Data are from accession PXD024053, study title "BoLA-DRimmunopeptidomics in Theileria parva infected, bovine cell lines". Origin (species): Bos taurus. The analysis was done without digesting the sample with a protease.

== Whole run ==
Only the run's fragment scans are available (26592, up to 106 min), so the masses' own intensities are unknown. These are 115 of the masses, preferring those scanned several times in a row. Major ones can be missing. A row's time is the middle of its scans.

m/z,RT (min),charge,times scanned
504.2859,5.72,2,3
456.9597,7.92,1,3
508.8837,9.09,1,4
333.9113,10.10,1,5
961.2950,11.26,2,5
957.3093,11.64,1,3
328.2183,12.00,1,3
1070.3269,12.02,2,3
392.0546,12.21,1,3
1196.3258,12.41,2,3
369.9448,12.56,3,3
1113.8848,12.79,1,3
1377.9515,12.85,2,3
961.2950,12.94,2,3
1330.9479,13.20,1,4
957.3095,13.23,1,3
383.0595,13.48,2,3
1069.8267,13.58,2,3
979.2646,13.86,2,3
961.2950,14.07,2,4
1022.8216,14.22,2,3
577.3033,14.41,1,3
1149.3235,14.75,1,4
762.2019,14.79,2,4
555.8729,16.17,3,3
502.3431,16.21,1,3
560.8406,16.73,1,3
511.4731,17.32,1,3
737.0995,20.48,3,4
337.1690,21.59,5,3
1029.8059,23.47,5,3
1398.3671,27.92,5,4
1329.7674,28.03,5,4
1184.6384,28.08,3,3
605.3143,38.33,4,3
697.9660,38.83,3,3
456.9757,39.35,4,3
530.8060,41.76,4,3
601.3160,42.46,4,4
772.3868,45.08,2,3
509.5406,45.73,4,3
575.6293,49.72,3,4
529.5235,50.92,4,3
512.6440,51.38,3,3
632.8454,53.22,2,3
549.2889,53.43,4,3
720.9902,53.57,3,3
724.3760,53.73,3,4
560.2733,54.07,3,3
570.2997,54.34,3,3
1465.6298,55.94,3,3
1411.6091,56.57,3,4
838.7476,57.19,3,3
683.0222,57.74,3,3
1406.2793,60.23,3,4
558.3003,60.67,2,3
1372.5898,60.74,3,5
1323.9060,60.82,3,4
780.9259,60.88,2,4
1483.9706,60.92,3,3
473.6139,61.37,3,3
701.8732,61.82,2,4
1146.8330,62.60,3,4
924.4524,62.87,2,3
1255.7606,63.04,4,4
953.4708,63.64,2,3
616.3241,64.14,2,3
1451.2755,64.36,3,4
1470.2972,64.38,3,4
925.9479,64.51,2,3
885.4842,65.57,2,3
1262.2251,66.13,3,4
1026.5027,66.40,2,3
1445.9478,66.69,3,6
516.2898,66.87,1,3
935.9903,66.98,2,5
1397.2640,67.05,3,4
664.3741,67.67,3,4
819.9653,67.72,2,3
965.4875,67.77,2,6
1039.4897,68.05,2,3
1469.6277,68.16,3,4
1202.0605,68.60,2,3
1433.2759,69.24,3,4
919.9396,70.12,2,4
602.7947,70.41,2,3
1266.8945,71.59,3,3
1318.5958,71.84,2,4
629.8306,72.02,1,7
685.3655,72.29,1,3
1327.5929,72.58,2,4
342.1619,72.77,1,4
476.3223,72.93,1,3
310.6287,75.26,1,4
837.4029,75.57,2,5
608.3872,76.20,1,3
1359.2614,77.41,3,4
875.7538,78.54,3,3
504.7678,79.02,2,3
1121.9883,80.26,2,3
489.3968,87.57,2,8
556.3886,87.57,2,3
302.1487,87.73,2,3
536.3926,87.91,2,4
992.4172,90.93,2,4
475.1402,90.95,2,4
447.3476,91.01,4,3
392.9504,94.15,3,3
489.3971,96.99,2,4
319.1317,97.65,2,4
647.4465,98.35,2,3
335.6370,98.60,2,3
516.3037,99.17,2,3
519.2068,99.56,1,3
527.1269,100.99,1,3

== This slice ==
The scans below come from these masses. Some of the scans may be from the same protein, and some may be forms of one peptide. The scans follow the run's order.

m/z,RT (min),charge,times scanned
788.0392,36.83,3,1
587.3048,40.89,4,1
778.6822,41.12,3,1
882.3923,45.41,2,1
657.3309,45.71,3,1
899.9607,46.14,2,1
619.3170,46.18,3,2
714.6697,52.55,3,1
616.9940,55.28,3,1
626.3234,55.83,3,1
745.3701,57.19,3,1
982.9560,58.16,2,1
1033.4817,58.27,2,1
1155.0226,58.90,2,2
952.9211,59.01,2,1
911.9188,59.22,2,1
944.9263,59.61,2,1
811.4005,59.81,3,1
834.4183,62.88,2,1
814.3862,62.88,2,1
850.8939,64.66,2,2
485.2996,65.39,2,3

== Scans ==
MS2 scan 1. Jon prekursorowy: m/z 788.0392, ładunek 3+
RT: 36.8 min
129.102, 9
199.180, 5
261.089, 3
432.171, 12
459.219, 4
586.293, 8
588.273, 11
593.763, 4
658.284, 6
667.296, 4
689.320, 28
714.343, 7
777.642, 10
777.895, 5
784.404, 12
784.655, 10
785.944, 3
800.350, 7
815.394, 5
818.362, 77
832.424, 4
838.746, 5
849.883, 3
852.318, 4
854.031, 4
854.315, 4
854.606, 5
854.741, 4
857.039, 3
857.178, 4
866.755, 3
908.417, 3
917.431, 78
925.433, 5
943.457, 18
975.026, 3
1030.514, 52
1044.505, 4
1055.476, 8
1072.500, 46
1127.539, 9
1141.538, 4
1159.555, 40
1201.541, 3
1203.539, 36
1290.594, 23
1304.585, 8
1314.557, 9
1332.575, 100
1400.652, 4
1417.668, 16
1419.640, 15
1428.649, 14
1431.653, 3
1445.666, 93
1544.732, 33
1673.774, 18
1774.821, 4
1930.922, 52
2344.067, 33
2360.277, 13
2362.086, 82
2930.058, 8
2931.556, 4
Match: RKGEDQTQEMELVETRPSGDG
Confidence: very strong
Runners-up: none close
Source protein: a variant or close relative of MHC class I antigen (A0A7S6SPV5)
Peak identities: 261.089: int(EM) | 432.171: y5 | 459.219: y9²⁺ | 586.293: b5 | 588.273: y6 | 593.763: b10-NH3²⁺ | 658.284: b11-NH3²⁺ | 689.320: y7 | 800.350: y8-H2O | 815.394: b7 | 818.362: y8 | 917.431: y9 | 943.457: b8 | 1030.514: y10 | 1044.505: a9 | 1055.476: b9-NH3 | 1072.500: b9 | 1141.538: y11-H2O | 1159.555: y11 | 1203.539: b10 | 1290.594: y12 | 1304.585: a11 | 1332.575: b11 | 1417.668: a12 | 1419.640: y13 | 1428.649: b12-NH3 | 1445.666: b12 | 1544.732: b13 | 1673.774: b14 | 1774.821: b15 | 1930.922: b16 | 2362.086: precursor

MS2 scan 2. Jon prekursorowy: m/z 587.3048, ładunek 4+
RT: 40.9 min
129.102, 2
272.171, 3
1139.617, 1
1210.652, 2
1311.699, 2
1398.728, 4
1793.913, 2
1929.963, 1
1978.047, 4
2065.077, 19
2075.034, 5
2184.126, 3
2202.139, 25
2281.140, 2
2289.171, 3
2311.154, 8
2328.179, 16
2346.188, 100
Match: GSHSLRYFSTAVSRPGLEEPR
Confidence: strong
Runners-up: none close
Source protein: a variant or close relative of MHC class I antigen (A0A7S6SPV5)
Peak identities: 272.171: y2 | 1139.617: y10 | 1210.652: y11 | 1311.699: y12 | 1398.728: y13 | 1978.047: y17 | 2065.077: y18 | 2075.034: b19 | 2184.126: y19-H2O | 2202.139: y19 | 2289.171: y20 | 2346.188: precursor

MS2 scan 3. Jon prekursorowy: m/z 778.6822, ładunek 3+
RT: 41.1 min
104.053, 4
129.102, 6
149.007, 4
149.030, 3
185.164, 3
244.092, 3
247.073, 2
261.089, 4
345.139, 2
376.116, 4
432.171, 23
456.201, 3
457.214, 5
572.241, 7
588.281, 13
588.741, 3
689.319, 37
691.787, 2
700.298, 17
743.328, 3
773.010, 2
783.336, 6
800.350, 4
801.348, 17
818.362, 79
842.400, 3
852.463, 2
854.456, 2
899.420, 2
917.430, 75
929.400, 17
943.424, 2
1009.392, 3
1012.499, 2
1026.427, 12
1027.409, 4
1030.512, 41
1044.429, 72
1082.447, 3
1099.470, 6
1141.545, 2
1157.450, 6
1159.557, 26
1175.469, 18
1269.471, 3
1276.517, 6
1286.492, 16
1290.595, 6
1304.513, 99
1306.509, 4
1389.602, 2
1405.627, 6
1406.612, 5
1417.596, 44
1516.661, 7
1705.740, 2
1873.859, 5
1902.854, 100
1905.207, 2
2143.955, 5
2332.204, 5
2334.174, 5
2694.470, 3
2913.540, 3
Match: RNGEDQTQDMELVETRPSGDG
Confidence: very strong
Runners-up: none close
Source protein: a variant or close relative of MHC class I antigen (A0A7S6SPV5)
Peak identities: 104.053: M immonium | 244.092: int(DQ) | 247.073: int(DM) | 261.089: int(ME) | 345.139: int(DQT) | 376.116: int(DME) | 432.171: y5 | 456.201: b8-H2O²⁺ | 457.214: b4 | 572.241: b5 | 689.319: y7 | 700.298: b6 | 783.336: b7-H2O | 800.350: y8-H2O | 801.348: b7 | 818.362: y8 | 899.420: y9-H2O | 917.430: y9 | 929.400: b8 | 943.424: b16-NH3²⁺ | 1012.499: y10-H2O | 1026.427: b9-H2O | 1027.409: b9-NH3 | 1030.512: y10 | 1044.429: b9 | 1141.545: y11-H2O | 1157.450: b10-H2O | 1159.557: y11 | 1175.469: b10 | 1276.517: a11 | 1286.492: b11-H2O | 1290.595: y12 | 1304.513: b11 | 1389.602: a12 | 1405.627: y13 | 1417.596: b12 | 1516.661: b13 | 1902.854: b16 | 2143.955: b19

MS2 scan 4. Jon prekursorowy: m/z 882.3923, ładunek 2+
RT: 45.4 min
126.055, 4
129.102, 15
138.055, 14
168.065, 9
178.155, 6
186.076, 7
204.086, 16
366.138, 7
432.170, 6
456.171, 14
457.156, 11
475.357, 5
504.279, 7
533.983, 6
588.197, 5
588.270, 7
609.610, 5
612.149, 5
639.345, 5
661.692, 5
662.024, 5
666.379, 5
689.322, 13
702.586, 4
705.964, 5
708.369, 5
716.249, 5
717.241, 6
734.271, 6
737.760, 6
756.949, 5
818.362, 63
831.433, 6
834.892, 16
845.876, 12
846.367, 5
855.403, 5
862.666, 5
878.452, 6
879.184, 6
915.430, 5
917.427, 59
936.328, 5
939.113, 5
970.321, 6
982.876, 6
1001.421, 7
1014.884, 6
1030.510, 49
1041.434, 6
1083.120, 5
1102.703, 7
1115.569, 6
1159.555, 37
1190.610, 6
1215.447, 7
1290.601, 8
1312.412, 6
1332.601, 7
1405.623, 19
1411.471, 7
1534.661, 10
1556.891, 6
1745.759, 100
Match: QTQNM(ox)EVVETRPSGDG
Confidence: strong
Runners-up: none close
Source protein: a variant or close relative of MHC class I antigen (A0A7S6SPV5)
Peak identities: 432.170: y5 | 588.270: y6 | 689.322: y7 | 818.362: y8 | 917.427: y9 | 1332.601: b11 | 1534.661: y14

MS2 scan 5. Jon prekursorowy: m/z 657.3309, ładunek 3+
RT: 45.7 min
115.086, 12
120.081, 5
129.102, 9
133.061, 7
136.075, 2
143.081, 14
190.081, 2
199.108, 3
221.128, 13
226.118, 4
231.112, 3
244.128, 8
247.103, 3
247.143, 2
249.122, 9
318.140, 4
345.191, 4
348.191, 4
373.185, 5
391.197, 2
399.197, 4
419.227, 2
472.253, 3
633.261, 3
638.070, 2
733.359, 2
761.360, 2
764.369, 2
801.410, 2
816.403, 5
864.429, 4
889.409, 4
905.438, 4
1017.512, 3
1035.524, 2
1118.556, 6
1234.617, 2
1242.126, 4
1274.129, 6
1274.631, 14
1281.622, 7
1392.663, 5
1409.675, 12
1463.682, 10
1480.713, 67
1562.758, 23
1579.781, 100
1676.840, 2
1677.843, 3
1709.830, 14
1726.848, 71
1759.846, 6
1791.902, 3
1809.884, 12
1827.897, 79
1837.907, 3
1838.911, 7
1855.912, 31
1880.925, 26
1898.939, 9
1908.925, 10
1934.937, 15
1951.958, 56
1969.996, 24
Match: AATFVAQYTKQKWEAGGN
Confidence: very strong
Runners-up: none close
Source protein: a variant or close relative of MHC class I antigen (A0A7S6SPV5)
Peak identities: 115.086: a2 | 120.081: F immonium | 133.061: y1 | 136.075: Y immonium | 143.081: b2 | 190.081: y2 | 221.128: int(TF-CO) | 226.118: b3-H2O | 231.112: int(TF-H2O) | 244.128: b3 | 247.103: y3 | 247.143: int(FV) | 249.122: int(TF) | 318.140: y4 | 348.191: int(TFV) | 373.185: b4-H2O | 391.197: b4 | 419.227: int(ATFV) | 472.253: b5-H2O | 633.261: y6 | 761.360: y7 | 889.409: y8 | 1017.512: y9 | 1118.556: y10 | 1281.622: y11 | 1409.675: y12 | 1463.682: y13-NH3 | 1480.713: y13 | 1562.758: y14-NH3 | 1579.781: y14 | 1709.830: y15-NH3 | 1726.848: y15 | 1809.884: y16-H2O | 1827.897: y16 | 1837.907: b17 | 1838.911: b17 isotope | 1880.925: y17-H2O | 1898.939: y17

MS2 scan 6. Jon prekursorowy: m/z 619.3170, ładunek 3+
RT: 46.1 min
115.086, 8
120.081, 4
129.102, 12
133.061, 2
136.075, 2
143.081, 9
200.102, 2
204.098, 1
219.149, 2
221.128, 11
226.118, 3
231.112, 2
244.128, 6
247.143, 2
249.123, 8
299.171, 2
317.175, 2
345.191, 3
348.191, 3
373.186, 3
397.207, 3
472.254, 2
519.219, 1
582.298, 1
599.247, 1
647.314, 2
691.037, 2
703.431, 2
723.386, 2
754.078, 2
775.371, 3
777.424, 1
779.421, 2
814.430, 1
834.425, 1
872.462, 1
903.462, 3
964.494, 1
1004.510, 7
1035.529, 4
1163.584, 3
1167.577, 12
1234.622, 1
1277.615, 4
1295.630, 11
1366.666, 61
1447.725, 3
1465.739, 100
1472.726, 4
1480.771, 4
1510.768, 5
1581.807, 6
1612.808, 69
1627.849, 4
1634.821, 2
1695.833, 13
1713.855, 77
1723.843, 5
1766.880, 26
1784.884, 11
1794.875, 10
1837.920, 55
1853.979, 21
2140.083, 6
Compared with scan 5, this peptide measures about 114.04 Da lighter. Recurring here: scan 5's b2 and b3. Shifted by that mass: that scan's y3 to 133.061 (y2 here), y4 to 204.098 (y3 here), y6 to 519.219 (y5 here), y7 to 647.314 (y6 here), y8 to 775.371 (y7 here).
Match: AATFVAQYTKQKWEAGG
Confidence: very strong
Runners-up: none close
Source protein: a variant or close relative of MHC class I antigen (A0A7S6SPV5)
Peak identities: 115.086: a2 | 120.081: F immonium | 133.061: y2 | 136.075: Y immonium | 143.081: b2 | 200.102: int(AQ) | 204.098: y3 | 219.149: int(FV-CO) | 221.128: int(TF-CO) | 226.118: b3-H2O | 231.112: int(TF-H2O) | 244.128: b3 | 247.143: int(FV) | 249.123: int(TF) | 299.171: int(VAQ) | 348.191: int(TFV) | 373.186: b4-H2O | 472.254: b5-H2O | 519.219: y5 | 647.314: y6 | 775.371: y7 | 903.462: y8 | 1004.510: y9 | 1167.577: y10 | 1277.615: y11-H2O | 1295.630: y11 | 1366.666: y12 | 1447.725: y13-H2O | 1465.739: y13 | 1612.808: y14 | 1634.821: b14-H2O | 1695.833: y15-H2O | 1713.855: y15 | 1766.880: y16-H2O | 1784.884: y16

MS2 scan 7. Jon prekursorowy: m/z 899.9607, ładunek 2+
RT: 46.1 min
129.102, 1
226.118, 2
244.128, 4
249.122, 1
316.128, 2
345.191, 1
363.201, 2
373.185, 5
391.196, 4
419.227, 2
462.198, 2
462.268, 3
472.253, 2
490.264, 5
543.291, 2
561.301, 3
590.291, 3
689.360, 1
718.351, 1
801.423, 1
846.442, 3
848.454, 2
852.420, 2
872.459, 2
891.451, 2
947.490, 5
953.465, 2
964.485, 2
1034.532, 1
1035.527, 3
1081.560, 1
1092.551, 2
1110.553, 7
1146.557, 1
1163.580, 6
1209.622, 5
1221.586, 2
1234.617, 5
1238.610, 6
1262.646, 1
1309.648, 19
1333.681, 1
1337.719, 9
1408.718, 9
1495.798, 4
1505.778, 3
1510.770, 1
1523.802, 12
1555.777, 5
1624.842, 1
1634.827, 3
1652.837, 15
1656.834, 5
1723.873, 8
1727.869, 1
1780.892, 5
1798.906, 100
Against scan 6, the neutral mass is about 57.02 Da lighter. The peaks in common include that scan's b3. Shifted by that mass: that scan's y5 to 462.198 (y4 here), y6 to 590.291 (y5 here), y7 to 718.351 (y6 here), y8 to 846.442 (y7 here), y9 to 947.490 (y8 here).
Match: AATFVAQYTKQKWEAG
Confidence: very strong
Runners-up: none close
Source protein: a variant or close relative of MHC class I antigen (A0A7S6SPV5)
Peak identities: 226.118: b3-H2O | 244.128: b3 | 249.122: int(TF) | 316.128: int(WE) | 363.201: a4 | 373.185: b4-H2O | 391.196: b4 | 419.227: int(ATFV) | 462.198: y4 | 462.268: a5 | 472.253: b5-H2O | 490.264: b5 | 543.291: b6-H2O | 561.301: b6 | 590.291: y5 | 689.360: b7 | 718.351: y6 | 846.442: y7 | 852.420: b8 | 891.451: precursor-NH3²⁺ | 947.490: y8 | 953.465: b9 | 1081.560: b10 | 1092.551: y9-H2O | 1110.553: y9 | 1209.622: b11 | 1221.586: y10-NH3 | 1238.610: y10 | 1309.648: y11 | 1337.719: b12 | 1408.718: y12 | 1495.798: a13 | 1505.778: b13-H2O | 1523.802: b13 | 1555.777: y13 | 1624.842: a14 | 1634.827: b14-H2O | 1652.837: b14 | 1656.834: y14 | 1723.873: b15 | 1727.869: y15 | 1798.906: precursor

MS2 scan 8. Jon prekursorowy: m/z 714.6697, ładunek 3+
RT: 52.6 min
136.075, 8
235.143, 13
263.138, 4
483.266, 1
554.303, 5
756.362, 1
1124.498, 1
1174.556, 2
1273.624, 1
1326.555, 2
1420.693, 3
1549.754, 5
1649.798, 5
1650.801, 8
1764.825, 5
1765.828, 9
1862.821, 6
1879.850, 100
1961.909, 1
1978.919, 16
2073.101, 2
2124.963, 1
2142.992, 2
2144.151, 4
Match: YVDDTQFVRFDSDAPNPR
Confidence: very strong
Runners-up: none close
Source protein: a variant or close relative of MHC class I antigen (A0A7S6SPV5)
Peak identities: 136.075: Y immonium | 235.143: a2 | 263.138: b2 | 483.266: y4 | 554.303: y5 | 756.362: y7 | 1174.556: y10 | 1273.624: y11 | 1420.693: y12 | 1649.798: y14 | 1650.801: y14 isotope | 1764.825: y15 | 1765.828: y15 isotope | 1862.821: y16-NH3 | 1879.850: y16 | 1961.909: y17-NH3 | 1978.919: y17

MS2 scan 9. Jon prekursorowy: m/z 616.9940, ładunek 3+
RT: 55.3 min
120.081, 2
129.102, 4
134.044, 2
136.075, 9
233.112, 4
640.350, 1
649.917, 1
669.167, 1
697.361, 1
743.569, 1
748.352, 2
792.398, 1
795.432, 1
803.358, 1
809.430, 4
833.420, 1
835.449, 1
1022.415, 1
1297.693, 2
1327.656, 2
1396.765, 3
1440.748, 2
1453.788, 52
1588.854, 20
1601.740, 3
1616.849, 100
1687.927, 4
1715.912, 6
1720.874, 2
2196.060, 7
Match: SRPGLGEPRFISVGYVD
Confidence: strong
Runners-up: none close
Source protein: a variant or close relative of MHC class I antigen (A0A7S6SPV5)
Peak identities: 120.081: F immonium | 134.044: y1 | 136.075: Y immonium | 233.112: y2 | 640.350: b12-H2O²⁺ | 697.361: b7 | 1297.693: b12 | 1396.765: b13 | 1453.788: b14 | 1588.854: a15 | 1616.849: b15 | 1687.927: a16 | 1715.912: b16

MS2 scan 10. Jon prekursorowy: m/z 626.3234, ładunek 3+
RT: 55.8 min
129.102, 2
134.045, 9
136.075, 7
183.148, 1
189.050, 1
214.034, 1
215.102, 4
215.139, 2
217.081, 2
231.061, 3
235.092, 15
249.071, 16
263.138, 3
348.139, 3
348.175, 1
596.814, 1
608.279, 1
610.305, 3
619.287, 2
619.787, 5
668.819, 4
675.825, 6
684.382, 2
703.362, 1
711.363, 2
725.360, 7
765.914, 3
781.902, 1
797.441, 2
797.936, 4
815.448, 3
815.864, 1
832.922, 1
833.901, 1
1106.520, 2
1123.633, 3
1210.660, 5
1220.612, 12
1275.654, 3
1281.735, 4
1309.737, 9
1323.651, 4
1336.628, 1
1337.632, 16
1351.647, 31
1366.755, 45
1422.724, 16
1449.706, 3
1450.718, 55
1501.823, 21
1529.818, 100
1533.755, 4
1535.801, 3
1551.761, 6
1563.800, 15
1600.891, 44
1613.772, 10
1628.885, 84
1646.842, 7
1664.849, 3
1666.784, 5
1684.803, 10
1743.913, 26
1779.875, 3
Match: RPGLGEPRFISVGYVDD
Confidence: strong
Runners-up: none close
Source protein: a variant or close relative of MHC class I antigen (A0A7S6SPV5)
Peak identities: 134.045: y1 | 136.075: Y immonium | 215.102: int(VD) | 231.061: y2-H2O | 249.071: y2 | 263.138: int(YV) | 348.139: y3 | 1123.633: b10 | 1210.660: b11 | 1281.735: a12 | 1309.737: b12 | 1366.755: b13 | 1501.823: a14 | 1529.818: b14 | 1600.891: a15 | 1628.885: b15 | 1743.913: b16

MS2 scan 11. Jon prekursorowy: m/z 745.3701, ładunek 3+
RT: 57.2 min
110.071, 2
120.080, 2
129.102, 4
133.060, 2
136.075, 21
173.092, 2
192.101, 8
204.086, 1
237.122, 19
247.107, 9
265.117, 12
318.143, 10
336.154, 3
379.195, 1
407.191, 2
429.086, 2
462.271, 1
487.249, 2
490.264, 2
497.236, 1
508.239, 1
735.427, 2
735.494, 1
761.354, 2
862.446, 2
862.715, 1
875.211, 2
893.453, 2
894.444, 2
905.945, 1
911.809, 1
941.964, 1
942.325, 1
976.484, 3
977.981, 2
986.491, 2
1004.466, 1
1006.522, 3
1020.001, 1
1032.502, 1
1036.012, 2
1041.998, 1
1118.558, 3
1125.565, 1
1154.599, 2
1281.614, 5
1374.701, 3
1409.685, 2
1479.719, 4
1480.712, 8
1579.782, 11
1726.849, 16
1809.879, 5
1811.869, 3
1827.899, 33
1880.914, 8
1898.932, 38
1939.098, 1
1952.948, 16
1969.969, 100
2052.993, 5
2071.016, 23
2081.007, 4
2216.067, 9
Compared with scan 5, the neutral mass is about 264.12 Da heavier. The peaks in common include that scan's y10, y11, y12, y13, y14, y15, y16 and y17. Moved by the same mass: scan 5's b2 to 407.191 (b4 here), b3 to 508.239 (b5 here).
Match: YTAATFVAQYTKQKWEAGGN
Confidence: very strong
Runners-up: none close
Source protein: a variant or close relative of MHC class I antigen (A0A7S6SPV5)
Peak identities: 120.080: F immonium | 133.060: y1 | 136.075: Y immonium | 173.092: int(TA) | 237.122: a2 | 265.117: b2 | 318.143: y4 | 336.154: b3 | 379.195: a4 | 407.191: b4 | 508.239: b5 | 761.354: y7 | 905.945: y16-NH3²⁺ | 976.484: y18-H2O²⁺ | 1036.012: y19²⁺ | 1118.558: y10 | 1281.614: y11 | 1409.685: y12 | 1480.712: y13 | 1579.782: y14 | 1726.849: y15 | 1809.879: y16-H2O | 1827.899: y16 | 1880.914: y17-H2O | 1898.932: y17 | 1952.948: y18-NH3 | 1969.969: y18 | 2052.993: y19-H2O | 2071.016: y19

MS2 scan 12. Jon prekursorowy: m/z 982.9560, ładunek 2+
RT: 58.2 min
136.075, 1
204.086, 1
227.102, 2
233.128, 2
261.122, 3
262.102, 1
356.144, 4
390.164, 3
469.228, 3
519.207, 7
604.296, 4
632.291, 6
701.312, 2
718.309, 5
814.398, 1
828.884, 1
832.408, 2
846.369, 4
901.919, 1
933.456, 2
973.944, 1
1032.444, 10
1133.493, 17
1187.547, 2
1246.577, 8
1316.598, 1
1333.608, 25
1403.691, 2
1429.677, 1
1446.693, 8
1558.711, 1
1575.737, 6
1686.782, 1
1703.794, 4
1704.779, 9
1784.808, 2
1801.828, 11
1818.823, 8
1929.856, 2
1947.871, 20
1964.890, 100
Match: YPEEISLTWQRNGEDQ
Confidence: very strong
Runners-up: none close
Source protein: a variant or close relative of MHC class I antigen (A0A7S6SPV5)
Peak identities: 136.075: Y immonium | 227.102: int(PE) | 233.128: a2 | 261.122: b2 | 262.102: y2 | 356.144: int(PEE) | 390.164: b3 | 469.228: int(PEEI) | 519.207: b4 | 604.296: a5 | 632.291: b5 | 701.312: b6-H2O | 718.309: y6 | 814.398: b7-H2O | 832.408: b7 | 846.369: y7 | 933.456: b8 | 973.944: precursor-H2O²⁺ | 1032.444: y8 | 1133.493: y9 | 1246.577: y10 | 1333.608: y11 | 1403.691: b11 | 1429.677: y12-NH3 | 1446.693: y12 | 1558.711: y13-NH3 | 1575.737: y13 | 1686.782: b14-NH3 | 1703.794: b14 | 1704.779: y14 | 1784.808: y15-NH3 | 1801.828: y15 | 1818.823: b15 | 1964.890: precursor

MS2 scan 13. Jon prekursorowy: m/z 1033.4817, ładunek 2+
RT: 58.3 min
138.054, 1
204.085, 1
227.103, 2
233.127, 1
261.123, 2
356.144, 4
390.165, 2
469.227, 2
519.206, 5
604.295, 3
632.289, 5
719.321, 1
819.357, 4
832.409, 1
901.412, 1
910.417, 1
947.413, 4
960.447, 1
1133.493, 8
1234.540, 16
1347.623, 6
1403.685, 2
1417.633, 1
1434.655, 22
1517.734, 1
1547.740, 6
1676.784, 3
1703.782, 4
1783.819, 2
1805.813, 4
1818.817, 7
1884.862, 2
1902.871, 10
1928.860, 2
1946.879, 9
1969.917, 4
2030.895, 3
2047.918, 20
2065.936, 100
Against scan 12, the neutral mass is about 101.05 Da heavier. The peaks in common include scan 12's b2, b3, b4, b5, b7, b11, b14 and b15. Moved by the same mass: scan 12's y6 to 819.357 (y7 here), y7 to 947.413 (y8 here), y8 to 1133.493 (y9 here), y9 to 1234.540 (y10 here), y10 to 1347.623 (y11 here).
Match: YPEEISLTWQRNGEDQT
Confidence: very strong
Runners-up: none close
Source protein: a variant or close relative of MHC class I antigen (A0A7S6SPV5)
Peak identities: 227.103: int(PE) | 233.127: a2 | 261.123: b2 | 356.144: int(PEE) | 390.165: b3 | 469.227: int(PEEI) | 519.206: b4 | 604.295: a5 | 632.289: b5 | 719.321: b6 | 819.357: y7 | 832.409: b7 | 901.412: b15-NH3²⁺ | 947.413: y8 | 1133.493: y9 | 1234.540: y10 | 1347.623: y11 | 1403.685: b11 | 1417.633: y12-NH3 | 1434.655: y12 | 1517.734: b12 | 1547.740: y13 | 1676.784: y14 | 1703.782: b14 | 1805.813: y15 | 1818.817: b15 | 1884.862: y16-H2O | 1902.871: y16 | 1928.860: b16-H2O | 1946.879: b16 | 2065.936: precursor

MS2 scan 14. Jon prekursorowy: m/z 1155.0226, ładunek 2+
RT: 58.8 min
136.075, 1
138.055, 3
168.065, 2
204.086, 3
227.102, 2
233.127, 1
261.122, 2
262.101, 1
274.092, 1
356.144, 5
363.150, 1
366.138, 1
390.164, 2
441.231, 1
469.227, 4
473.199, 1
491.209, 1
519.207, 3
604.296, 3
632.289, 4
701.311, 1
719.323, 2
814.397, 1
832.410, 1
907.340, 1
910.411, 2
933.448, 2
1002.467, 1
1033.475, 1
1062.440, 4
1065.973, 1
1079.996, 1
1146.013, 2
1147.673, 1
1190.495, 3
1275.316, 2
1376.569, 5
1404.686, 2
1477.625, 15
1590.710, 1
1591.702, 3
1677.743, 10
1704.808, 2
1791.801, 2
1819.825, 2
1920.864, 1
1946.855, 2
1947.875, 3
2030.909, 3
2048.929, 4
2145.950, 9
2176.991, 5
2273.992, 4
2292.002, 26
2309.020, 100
Relative to scan 13, the neutral mass is about 243.08 Da heavier. The peaks in common include scan 13's b2, b3, b4, b5, b6, b7 and b16. Shifted by that mass: scan 13's y7 to 1062.440 (y9 here), y8 to 1190.495 (y10 here), y9 to 1376.569 (y11 here), y10 to 1477.625 (y12 here), y11 to 1590.710 (y13 here).
Match: YPEEISLTWQRNGEDQTQD
Confidence: very strong
Runners-up: none close
Source protein: a variant or close relative of MHC class I antigen (A0A7S6SPV5)
Peak identities: 136.075: Y immonium | 233.127: a2 | 261.122: b2 | 262.101: y2 | 356.144: int(PEE) | 363.150: y3 | 390.164: b3 | 469.227: int(PEEI) | 473.199: y4-H2O | 491.209: y4 | 519.207: b4 | 604.296: a5 | 632.289: b5 | 701.311: b6-H2O | 719.323: b6 | 814.397: b7-H2O | 832.410: b7 | 933.448: b8 | 1062.440: y9 | 1079.996: b18-NH3²⁺ | 1146.013: precursor-H2O²⁺ | 1190.495: y10 | 1376.569: y11 | 1477.625: y12 | 1590.710: y13 | 1677.743: y14 | 1946.855: b16 | 1947.875: b16 isotope | 2030.909: b17-NH3 | 2048.929: y17 | 2145.950: y18 | 2309.020: precursor

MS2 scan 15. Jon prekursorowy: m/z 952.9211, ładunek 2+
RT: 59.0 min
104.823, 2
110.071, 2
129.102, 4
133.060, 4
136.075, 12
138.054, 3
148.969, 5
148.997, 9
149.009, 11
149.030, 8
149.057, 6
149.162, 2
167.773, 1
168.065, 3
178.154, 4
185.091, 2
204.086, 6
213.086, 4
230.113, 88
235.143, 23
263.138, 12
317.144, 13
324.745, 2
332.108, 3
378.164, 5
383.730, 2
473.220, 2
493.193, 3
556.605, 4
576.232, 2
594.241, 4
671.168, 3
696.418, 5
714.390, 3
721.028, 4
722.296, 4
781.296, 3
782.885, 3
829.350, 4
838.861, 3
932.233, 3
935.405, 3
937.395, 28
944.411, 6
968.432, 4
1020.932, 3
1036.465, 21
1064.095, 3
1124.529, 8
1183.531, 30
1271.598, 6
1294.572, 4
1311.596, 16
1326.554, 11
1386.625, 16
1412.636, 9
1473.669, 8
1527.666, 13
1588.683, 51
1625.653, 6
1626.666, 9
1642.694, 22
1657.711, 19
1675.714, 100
Match: YVDDTQFVRFDSDSPN
Confidence: very strong
Runners-up: none close
Source protein: a variant or close relative of MHC class I antigen (A0A7S6SPV5)
Peak identities: 133.060: y1 | 136.075: Y immonium | 185.091: int(SP) | 213.086: y2-NH3 | 230.113: y2 | 235.143: a2 | 263.138: b2 | 317.144: y3 | 332.108: int(DDT) | 378.164: b3 | 493.193: b4 | 576.232: b5-H2O | 594.241: b5 | 722.296: b6 | 781.296: y7 | 829.350: b14-H2O²⁺ | 937.395: y8 | 968.432: b8 | 1036.465: y9 | 1124.529: b9 | 1183.531: y10 | 1271.598: b10 | 1294.572: y11-NH3 | 1311.596: y11 | 1386.625: b11 | 1412.636: y12 | 1473.669: b12 | 1527.666: y13 | 1588.683: b13 | 1625.653: y14-NH3 | 1626.666: y14-NH3 isotope | 1642.694: y14 | 1657.711: b14-H2O | 1675.714: b14

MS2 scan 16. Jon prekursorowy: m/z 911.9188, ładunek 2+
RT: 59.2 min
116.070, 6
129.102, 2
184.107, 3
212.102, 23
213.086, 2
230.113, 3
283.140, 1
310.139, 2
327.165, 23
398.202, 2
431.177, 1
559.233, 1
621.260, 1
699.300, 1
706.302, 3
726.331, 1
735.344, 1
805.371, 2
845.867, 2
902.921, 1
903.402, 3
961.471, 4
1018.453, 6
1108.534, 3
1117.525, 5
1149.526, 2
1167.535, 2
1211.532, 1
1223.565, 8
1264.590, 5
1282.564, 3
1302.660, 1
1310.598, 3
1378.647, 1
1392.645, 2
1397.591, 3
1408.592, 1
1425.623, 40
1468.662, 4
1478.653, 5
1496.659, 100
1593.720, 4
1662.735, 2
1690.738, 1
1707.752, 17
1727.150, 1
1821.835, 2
Match: VDDTQFVRFDSDAPNP
Confidence: very strong
Runners-up: none close
Source protein: a variant or close relative of MHC class I antigen (A0A7S6SPV5)
Peak identities: 116.070: y1 | 212.102: y2-H2O | 213.086: y2-NH3 | 230.113: y2 | 283.140: int(APN) | 310.139: y3-NH3 | 327.165: y3 | 398.202: y4 | 431.177: b4 | 559.233: b5 | 706.302: b6 | 805.371: b7 | 845.867: b15-NH3²⁺ | 903.402: precursor-NH3²⁺ | 961.471: b8 | 1018.453: y9 | 1108.534: b9 | 1117.525: y10 | 1223.565: b10 | 1264.590: y11 | 1310.598: b11 | 1392.645: y12 | 1408.592: b12-NH3 | 1425.623: b12 | 1468.662: a13 | 1478.653: b13-H2O | 1496.659: b13 | 1593.720: b14 | 1690.738: b15-NH3 | 1707.752: b15

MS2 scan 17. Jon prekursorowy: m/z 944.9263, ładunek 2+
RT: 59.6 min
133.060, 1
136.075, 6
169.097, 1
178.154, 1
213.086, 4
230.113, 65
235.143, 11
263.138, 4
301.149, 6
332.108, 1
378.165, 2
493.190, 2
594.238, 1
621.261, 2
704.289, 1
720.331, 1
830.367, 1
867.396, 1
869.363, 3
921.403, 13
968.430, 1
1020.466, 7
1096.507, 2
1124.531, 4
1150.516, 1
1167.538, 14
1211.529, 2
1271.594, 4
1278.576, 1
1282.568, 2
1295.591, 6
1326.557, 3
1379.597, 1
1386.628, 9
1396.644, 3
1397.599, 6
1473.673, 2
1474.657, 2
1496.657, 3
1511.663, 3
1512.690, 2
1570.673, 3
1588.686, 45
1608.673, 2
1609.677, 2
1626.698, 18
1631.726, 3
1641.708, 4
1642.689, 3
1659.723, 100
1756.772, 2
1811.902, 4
Relative to scan 8, this peptide measures about 253.15 Da lighter. The peaks in common include that scan's b2. Moved by the same mass: scan 8's y4 to 230.113 (y2 here), y5 to 301.149 (y3 here), y10 to 921.403 (y8 here), y11 to 1020.466 (y9 here), y12 to 1167.538 (y10 here).
Match: YVDDTQFVRFDSDAPN
Confidence: very strong
Runners-up: none close
Source protein: a variant or close relative of MHC class I antigen (A0A7S6SPV5)
Peak identities: 133.060: y1 | 136.075: Y immonium | 169.097: int(AP) | 213.086: y2-NH3 | 230.113: y2 | 235.143: a2 | 263.138: b2 | 301.149: y3 | 332.108: int(DDT) | 378.165: b3 | 493.190: b4 | 594.238: b5 | 704.289: b6-H2O | 830.367: b14²⁺ | 869.363: b7 | 921.403: y8 | 968.430: b8 | 1020.466: y9 | 1124.531: b9 | 1150.516: y10-NH3 | 1167.538: y10 | 1271.594: b10 | 1278.576: y11-NH3 | 1295.591: y11 | 1386.628: b11 | 1396.644: y12 | 1511.663: y13 | 1570.673: b13-H2O | 1588.686: b13 | 1608.673: y14-H2O | 1609.677: y14-NH3 | 1626.698: y14 | 1631.726: a14 | 1641.708: b14-H2O | 1642.689: b14-NH3 | 1659.723: b14 | 1756.772: b15

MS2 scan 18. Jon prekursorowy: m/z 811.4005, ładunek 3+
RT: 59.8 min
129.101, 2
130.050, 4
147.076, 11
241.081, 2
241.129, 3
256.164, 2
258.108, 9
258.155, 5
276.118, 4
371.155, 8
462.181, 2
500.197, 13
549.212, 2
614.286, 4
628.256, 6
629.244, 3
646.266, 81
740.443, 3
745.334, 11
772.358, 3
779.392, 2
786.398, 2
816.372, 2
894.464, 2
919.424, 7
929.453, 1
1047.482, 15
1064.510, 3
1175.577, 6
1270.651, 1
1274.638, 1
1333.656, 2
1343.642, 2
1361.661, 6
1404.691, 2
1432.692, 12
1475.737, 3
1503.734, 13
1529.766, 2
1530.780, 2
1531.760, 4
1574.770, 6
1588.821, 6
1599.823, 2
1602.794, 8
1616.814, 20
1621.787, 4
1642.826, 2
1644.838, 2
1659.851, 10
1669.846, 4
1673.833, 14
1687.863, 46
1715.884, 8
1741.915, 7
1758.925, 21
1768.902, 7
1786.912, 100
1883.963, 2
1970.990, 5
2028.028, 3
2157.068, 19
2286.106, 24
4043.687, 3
Match: TRPSGDGTFQKWAALAVPSGEEQ
Confidence: very strong
Runners-up: none close
Source protein: a variant or close relative of MHC class I antigen (A0A7S6SPV5)
Peak identities: 130.050: y1-NH3 | 147.076: y1 | 241.129: b2-NH3 | 256.164: int(AAL) | 258.108: y2-H2O | 258.155: b2 | 276.118: y2 | 371.155: int(PSGE) | 462.181: y4 | 500.197: int(PSGEE) | 549.212: y5 | 614.286: b6 | 628.256: y6-H2O | 629.244: y6-NH3 | 646.266: y6 | 745.334: y7 | 772.358: b8 | 816.372: y8 | 919.424: b9 | 929.453: y9 | 1047.482: b10 | 1175.577: b11 | 1333.656: a12 | 1343.642: b12-H2O | 1361.661: b12 | 1404.691: a13 | 1432.692: b13 | 1475.737: a14 | 1503.734: b14 | 1588.821: a15 | 1616.814: b15 | 1642.826: y15-H2O | 1659.851: a16 | 1669.846: b16-H2O | 1687.863: b16 | 1758.925: a17 | 1768.902: b17-H2O | 1786.912: b17 | 1883.963: b18 | 1970.990: b19 | 2028.028: b20 | 2157.068: b21 | 2286.106: b22

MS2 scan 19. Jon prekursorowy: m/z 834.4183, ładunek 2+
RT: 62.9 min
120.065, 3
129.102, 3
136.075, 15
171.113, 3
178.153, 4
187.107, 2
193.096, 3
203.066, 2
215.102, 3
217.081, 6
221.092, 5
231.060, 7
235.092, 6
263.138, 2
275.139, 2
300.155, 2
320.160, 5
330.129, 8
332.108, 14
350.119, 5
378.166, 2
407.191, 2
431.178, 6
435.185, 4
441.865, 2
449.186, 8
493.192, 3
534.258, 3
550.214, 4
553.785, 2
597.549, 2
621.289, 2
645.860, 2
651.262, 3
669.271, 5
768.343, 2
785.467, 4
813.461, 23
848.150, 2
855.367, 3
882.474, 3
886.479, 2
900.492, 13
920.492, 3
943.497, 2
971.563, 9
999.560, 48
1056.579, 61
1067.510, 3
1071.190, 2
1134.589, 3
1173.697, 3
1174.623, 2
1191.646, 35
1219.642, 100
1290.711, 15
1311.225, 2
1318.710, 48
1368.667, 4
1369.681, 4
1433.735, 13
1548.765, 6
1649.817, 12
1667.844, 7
Match: LGEPRFISVGYVDDT
Confidence: very strong
Runners-up: none close
Source protein: a variant or close relative of MHC class I antigen (A0A7S6SPV5)
Peak identities: 120.065: y1 | 136.075: Y immonium | 171.113: b2 | 187.107: int(SV) | 193.096: int(GY-CO) | 203.066: int(DD-CO) | 215.102: int(VD) | 217.081: y2-H2O | 221.092: int(GY) | 231.060: int(DD) | 235.092: y2 | 263.138: int(YV) | 300.155: b3 | 320.160: int(VGY) | 330.129: int(VDD) | 332.108: y3-H2O | 350.119: y3 | 378.166: int(YVD) | 407.191: int(SVGY) | 431.178: y4-H2O | 435.185: int(GYVD) | 449.186: y4 | 493.192: int(YVDD) | 651.262: y6-H2O | 669.271: y6 | 768.343: y7 | 785.467: a7 | 813.461: b7 | 855.367: y8 | 882.474: b8-H2O | 900.492: b8 | 971.563: a9 | 999.560: b9 | 1056.579: b10 | 1191.646: a11 | 1219.642: b11 | 1290.711: a12 | 1318.710: b12 | 1368.667: y12 | 1369.681: y12 isotope | 1433.735: b13 | 1548.765: b14

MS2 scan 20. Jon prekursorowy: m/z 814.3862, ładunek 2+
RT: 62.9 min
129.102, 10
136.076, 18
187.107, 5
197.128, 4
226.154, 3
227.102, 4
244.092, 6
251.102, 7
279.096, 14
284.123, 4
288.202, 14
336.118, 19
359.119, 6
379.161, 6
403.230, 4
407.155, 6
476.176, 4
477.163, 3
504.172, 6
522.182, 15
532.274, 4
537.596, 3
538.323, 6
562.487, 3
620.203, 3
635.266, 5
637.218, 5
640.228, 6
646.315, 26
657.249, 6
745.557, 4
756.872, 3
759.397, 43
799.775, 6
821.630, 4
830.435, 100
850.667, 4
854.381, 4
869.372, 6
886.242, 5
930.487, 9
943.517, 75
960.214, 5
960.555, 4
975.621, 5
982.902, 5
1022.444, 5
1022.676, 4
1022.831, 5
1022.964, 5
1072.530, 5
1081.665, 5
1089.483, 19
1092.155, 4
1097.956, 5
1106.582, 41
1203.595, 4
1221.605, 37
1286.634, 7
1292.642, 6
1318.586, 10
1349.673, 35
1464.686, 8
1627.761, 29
Match: YDGADYLALNEDLR
Confidence: very strong
Runners-up: none close
Source protein: a variant or close relative of MHC class I antigen (A0A7S6SPV5)
Peak identities: 136.076: Y immonium | 244.092: int(NE) | 251.102: a2 | 279.096: b2 | 288.202: y2 | 336.118: b3 | 359.119: int(NED) | 379.161: a4 | 403.230: y3 | 407.155: b4 | 504.172: b5-H2O | 522.182: b5 | 532.274: y4 | 646.315: y5 | 759.397: y6 | 830.435: y7 | 869.372: b8 | 943.517: y8 | 1106.582: y9 | 1203.595: y10-H2O | 1221.605: y10 | 1292.642: y11 | 1349.673: y12 | 1464.686: y13 | 1627.761: precursor

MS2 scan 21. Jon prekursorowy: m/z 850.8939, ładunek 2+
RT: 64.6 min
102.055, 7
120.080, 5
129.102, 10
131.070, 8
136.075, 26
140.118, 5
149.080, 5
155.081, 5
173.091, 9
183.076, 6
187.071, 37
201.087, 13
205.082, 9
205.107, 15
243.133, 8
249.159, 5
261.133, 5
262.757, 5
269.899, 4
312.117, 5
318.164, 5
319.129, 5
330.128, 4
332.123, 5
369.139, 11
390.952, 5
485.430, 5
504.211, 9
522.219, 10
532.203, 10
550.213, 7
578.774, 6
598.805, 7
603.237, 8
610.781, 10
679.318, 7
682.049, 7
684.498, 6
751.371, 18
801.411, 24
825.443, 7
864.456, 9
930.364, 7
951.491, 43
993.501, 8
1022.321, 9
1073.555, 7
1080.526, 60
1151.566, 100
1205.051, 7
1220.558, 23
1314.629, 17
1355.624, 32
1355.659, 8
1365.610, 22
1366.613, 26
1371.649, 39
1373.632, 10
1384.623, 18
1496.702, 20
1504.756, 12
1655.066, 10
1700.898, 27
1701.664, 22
Match: EAEGYAESLRNYLEG
Confidence: very strong
Runners-up: none close
Source protein: a variant or close relative of MHC class I antigen (A0A7S6SPV5)
Peak identities: 102.055: a1 | 136.075: Y immonium | 173.091: a2 | 183.076: b2-H2O | 187.071: y2-H2O | 201.087: b2 | 205.082: y2 | 243.133: int(LE) | 312.117: b3-H2O | 318.164: y3 | 330.128: b3 | 369.139: b4-H2O | 522.219: a5 | 532.203: b5-H2O | 550.213: b5 | 603.237: b6-H2O | 610.781: b11²⁺ | 751.371: y6 | 864.456: y7 | 951.491: y8 | 1080.526: y9 | 1151.566: y10 | 1220.558: b11 | 1314.629: y11 | 1365.610: b12-H2O | 1366.613: b12-H2O isotope | 1371.649: y12 | 1496.702: b13

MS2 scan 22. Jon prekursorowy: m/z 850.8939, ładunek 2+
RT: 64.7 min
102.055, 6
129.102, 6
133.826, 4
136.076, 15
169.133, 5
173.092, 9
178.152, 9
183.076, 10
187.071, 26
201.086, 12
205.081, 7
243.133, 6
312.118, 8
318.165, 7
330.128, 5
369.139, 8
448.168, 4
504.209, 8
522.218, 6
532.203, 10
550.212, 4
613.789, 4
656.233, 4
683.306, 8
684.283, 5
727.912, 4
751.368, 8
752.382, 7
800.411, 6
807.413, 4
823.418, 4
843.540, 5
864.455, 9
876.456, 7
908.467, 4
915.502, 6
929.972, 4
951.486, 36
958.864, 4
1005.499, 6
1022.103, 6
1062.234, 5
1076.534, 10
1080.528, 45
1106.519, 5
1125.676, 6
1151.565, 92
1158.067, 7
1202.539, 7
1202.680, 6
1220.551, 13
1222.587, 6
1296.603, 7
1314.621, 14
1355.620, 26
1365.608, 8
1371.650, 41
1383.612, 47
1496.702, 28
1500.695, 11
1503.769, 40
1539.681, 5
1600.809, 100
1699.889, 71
Same precursor as scan 21 and at about the same time. Recurring here: scan 21's y3, y6, y7, y8, y9, y10, y11 and y12.
Match: EAEGYAESLRNYLEG
Confidence: very strong
Runners-up: none close
Source protein: a variant or close relative of MHC class I antigen (A0A7S6SPV5)
Peak identities: 102.055: a1 | 136.076: Y immonium | 173.092: a2 | 183.076: b2-H2O | 187.071: y2-H2O | 201.086: b2 | 205.081: y2 | 243.133: int(LE) | 312.118: b3-H2O | 318.165: y3 | 330.128: b3 | 369.139: b4-H2O | 522.218: a5 | 532.203: b5-H2O | 550.212: b5 | 683.306: b12-H2O²⁺ | 751.368: y6 | 864.455: y7 | 951.486: y8 | 1080.528: y9 | 1151.565: y10 | 1202.539: b11-H2O | 1220.551: b11 | 1314.621: y11 | 1355.620: a12 | 1365.608: b12-H2O | 1371.650: y12 | 1383.612: b12 | 1496.702: b13 | 1500.695: y13

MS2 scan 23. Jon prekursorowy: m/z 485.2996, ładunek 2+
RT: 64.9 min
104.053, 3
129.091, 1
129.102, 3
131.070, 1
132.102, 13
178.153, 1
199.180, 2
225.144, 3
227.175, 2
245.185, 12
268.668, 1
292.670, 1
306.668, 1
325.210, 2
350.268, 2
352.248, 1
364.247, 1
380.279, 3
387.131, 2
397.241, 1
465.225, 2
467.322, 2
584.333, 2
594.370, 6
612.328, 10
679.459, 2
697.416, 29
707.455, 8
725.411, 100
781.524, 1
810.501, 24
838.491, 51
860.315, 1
Match: MGPRGLLLL
Confidence: strong
Runners-up: none close
Source protein: a variant or close relative of MHC class I antigen (A0A7S6SPV5)
Peak identities: 104.053: M immonium | 132.102: y1 | 227.175: y2-H2O | 245.185: y2 | 306.668: b6²⁺ | 584.333: a6 | 612.328: b6 | 697.416: a7 | 725.411: b7 | 781.524: y7 | 810.501: a8 | 838.491: b8

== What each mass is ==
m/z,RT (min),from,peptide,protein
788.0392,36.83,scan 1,RKGEDQTQEMELVETRPSGDG,a variant or close relative of MHC class I antigen (A0A7S6SPV5)
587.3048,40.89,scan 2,GSHSLRYFSTAVSRPGLEEPR,a variant or close relative of MHC class I antigen (A0A7S6SPV5)
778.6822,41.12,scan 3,RNGEDQTQDMELVETRPSGDG,a variant or close relative of MHC class I antigen (A0A7S6SPV5)
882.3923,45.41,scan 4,QTQNM(ox)EVVETRPSGDG,a variant or close relative of MHC class I antigen (A0A7S6SPV5)
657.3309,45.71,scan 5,AATFVAQYTKQKWEAGGN,a variant or close relative of MHC class I antigen (A0A7S6SPV5)
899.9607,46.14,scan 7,AATFVAQYTKQKWEAG,a variant or close relative of MHC class I antigen (A0A7S6SPV5)
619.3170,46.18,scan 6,AATFVAQYTKQKWEAGG,a variant or close relative of MHC class I antigen (A0A7S6SPV5)
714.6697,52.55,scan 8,YVDDTQFVRFDSDAPNPR,a variant or close relative of MHC class I antigen (A0A7S6SPV5)
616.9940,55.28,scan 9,SRPGLGEPRFISVGYVD,a variant or close relative of MHC class I antigen (A0A7S6SPV5)
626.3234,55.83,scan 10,RPGLGEPRFISVGYVDD,a variant or close relative of MHC class I antigen (A0A7S6SPV5)
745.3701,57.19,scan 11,YTAATFVAQYTKQKWEAGGN,a variant or close relative of MHC class I antigen (A0A7S6SPV5)
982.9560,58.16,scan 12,YPEEISLTWQRNGEDQ,a variant or close relative of MHC class I antigen (A0A7S6SPV5)
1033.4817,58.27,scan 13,YPEEISLTWQRNGEDQT,a variant or close relative of MHC class I antigen (A0A7S6SPV5)
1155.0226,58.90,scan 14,YPEEISLTWQRNGEDQTQD,a variant or close relative of MHC class I antigen (A0A7S6SPV5)
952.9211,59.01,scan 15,YVDDTQFVRFDSDSPN,a variant or close relative of MHC class I antigen (A0A7S6SPV5)
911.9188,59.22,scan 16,VDDTQFVRFDSDAPNP,a variant or close relative of MHC class I antigen (A0A7S6SPV5)
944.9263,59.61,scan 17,YVDDTQFVRFDSDAPN,a variant or close relative of MHC class I antigen (A0A7S6SPV5)
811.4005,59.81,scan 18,TRPSGDGTFQKWAALAVPSGEEQ,a variant or close relative of MHC class I antigen (A0A7S6SPV5)
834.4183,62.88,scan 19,LGEPRFISVGYVDDT,a variant or close relative of MHC class I antigen (A0A7S6SPV5)
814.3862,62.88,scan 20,YDGADYLALNEDLR,a variant or close relative of MHC class I antigen (A0A7S6SPV5)
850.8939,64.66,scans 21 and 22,EAEGYAESLRNYLEG,a variant or close relative of MHC class I antigen (A0A7S6SPV5)
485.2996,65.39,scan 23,MGPRGLLLL,a variant or close relative of MHC class I antigen (A0A7S6SPV5)

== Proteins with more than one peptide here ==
- Scans 1, 2, 3, 4, 5, 6, 7, 8, 9, 10, 11, 12, 13, 14, 15, 16, 17, 18, 19, 20, 21, 22 and 23: 22 peptides of MHC class I antigen (A0A7S6SPV5) or of its close relatives.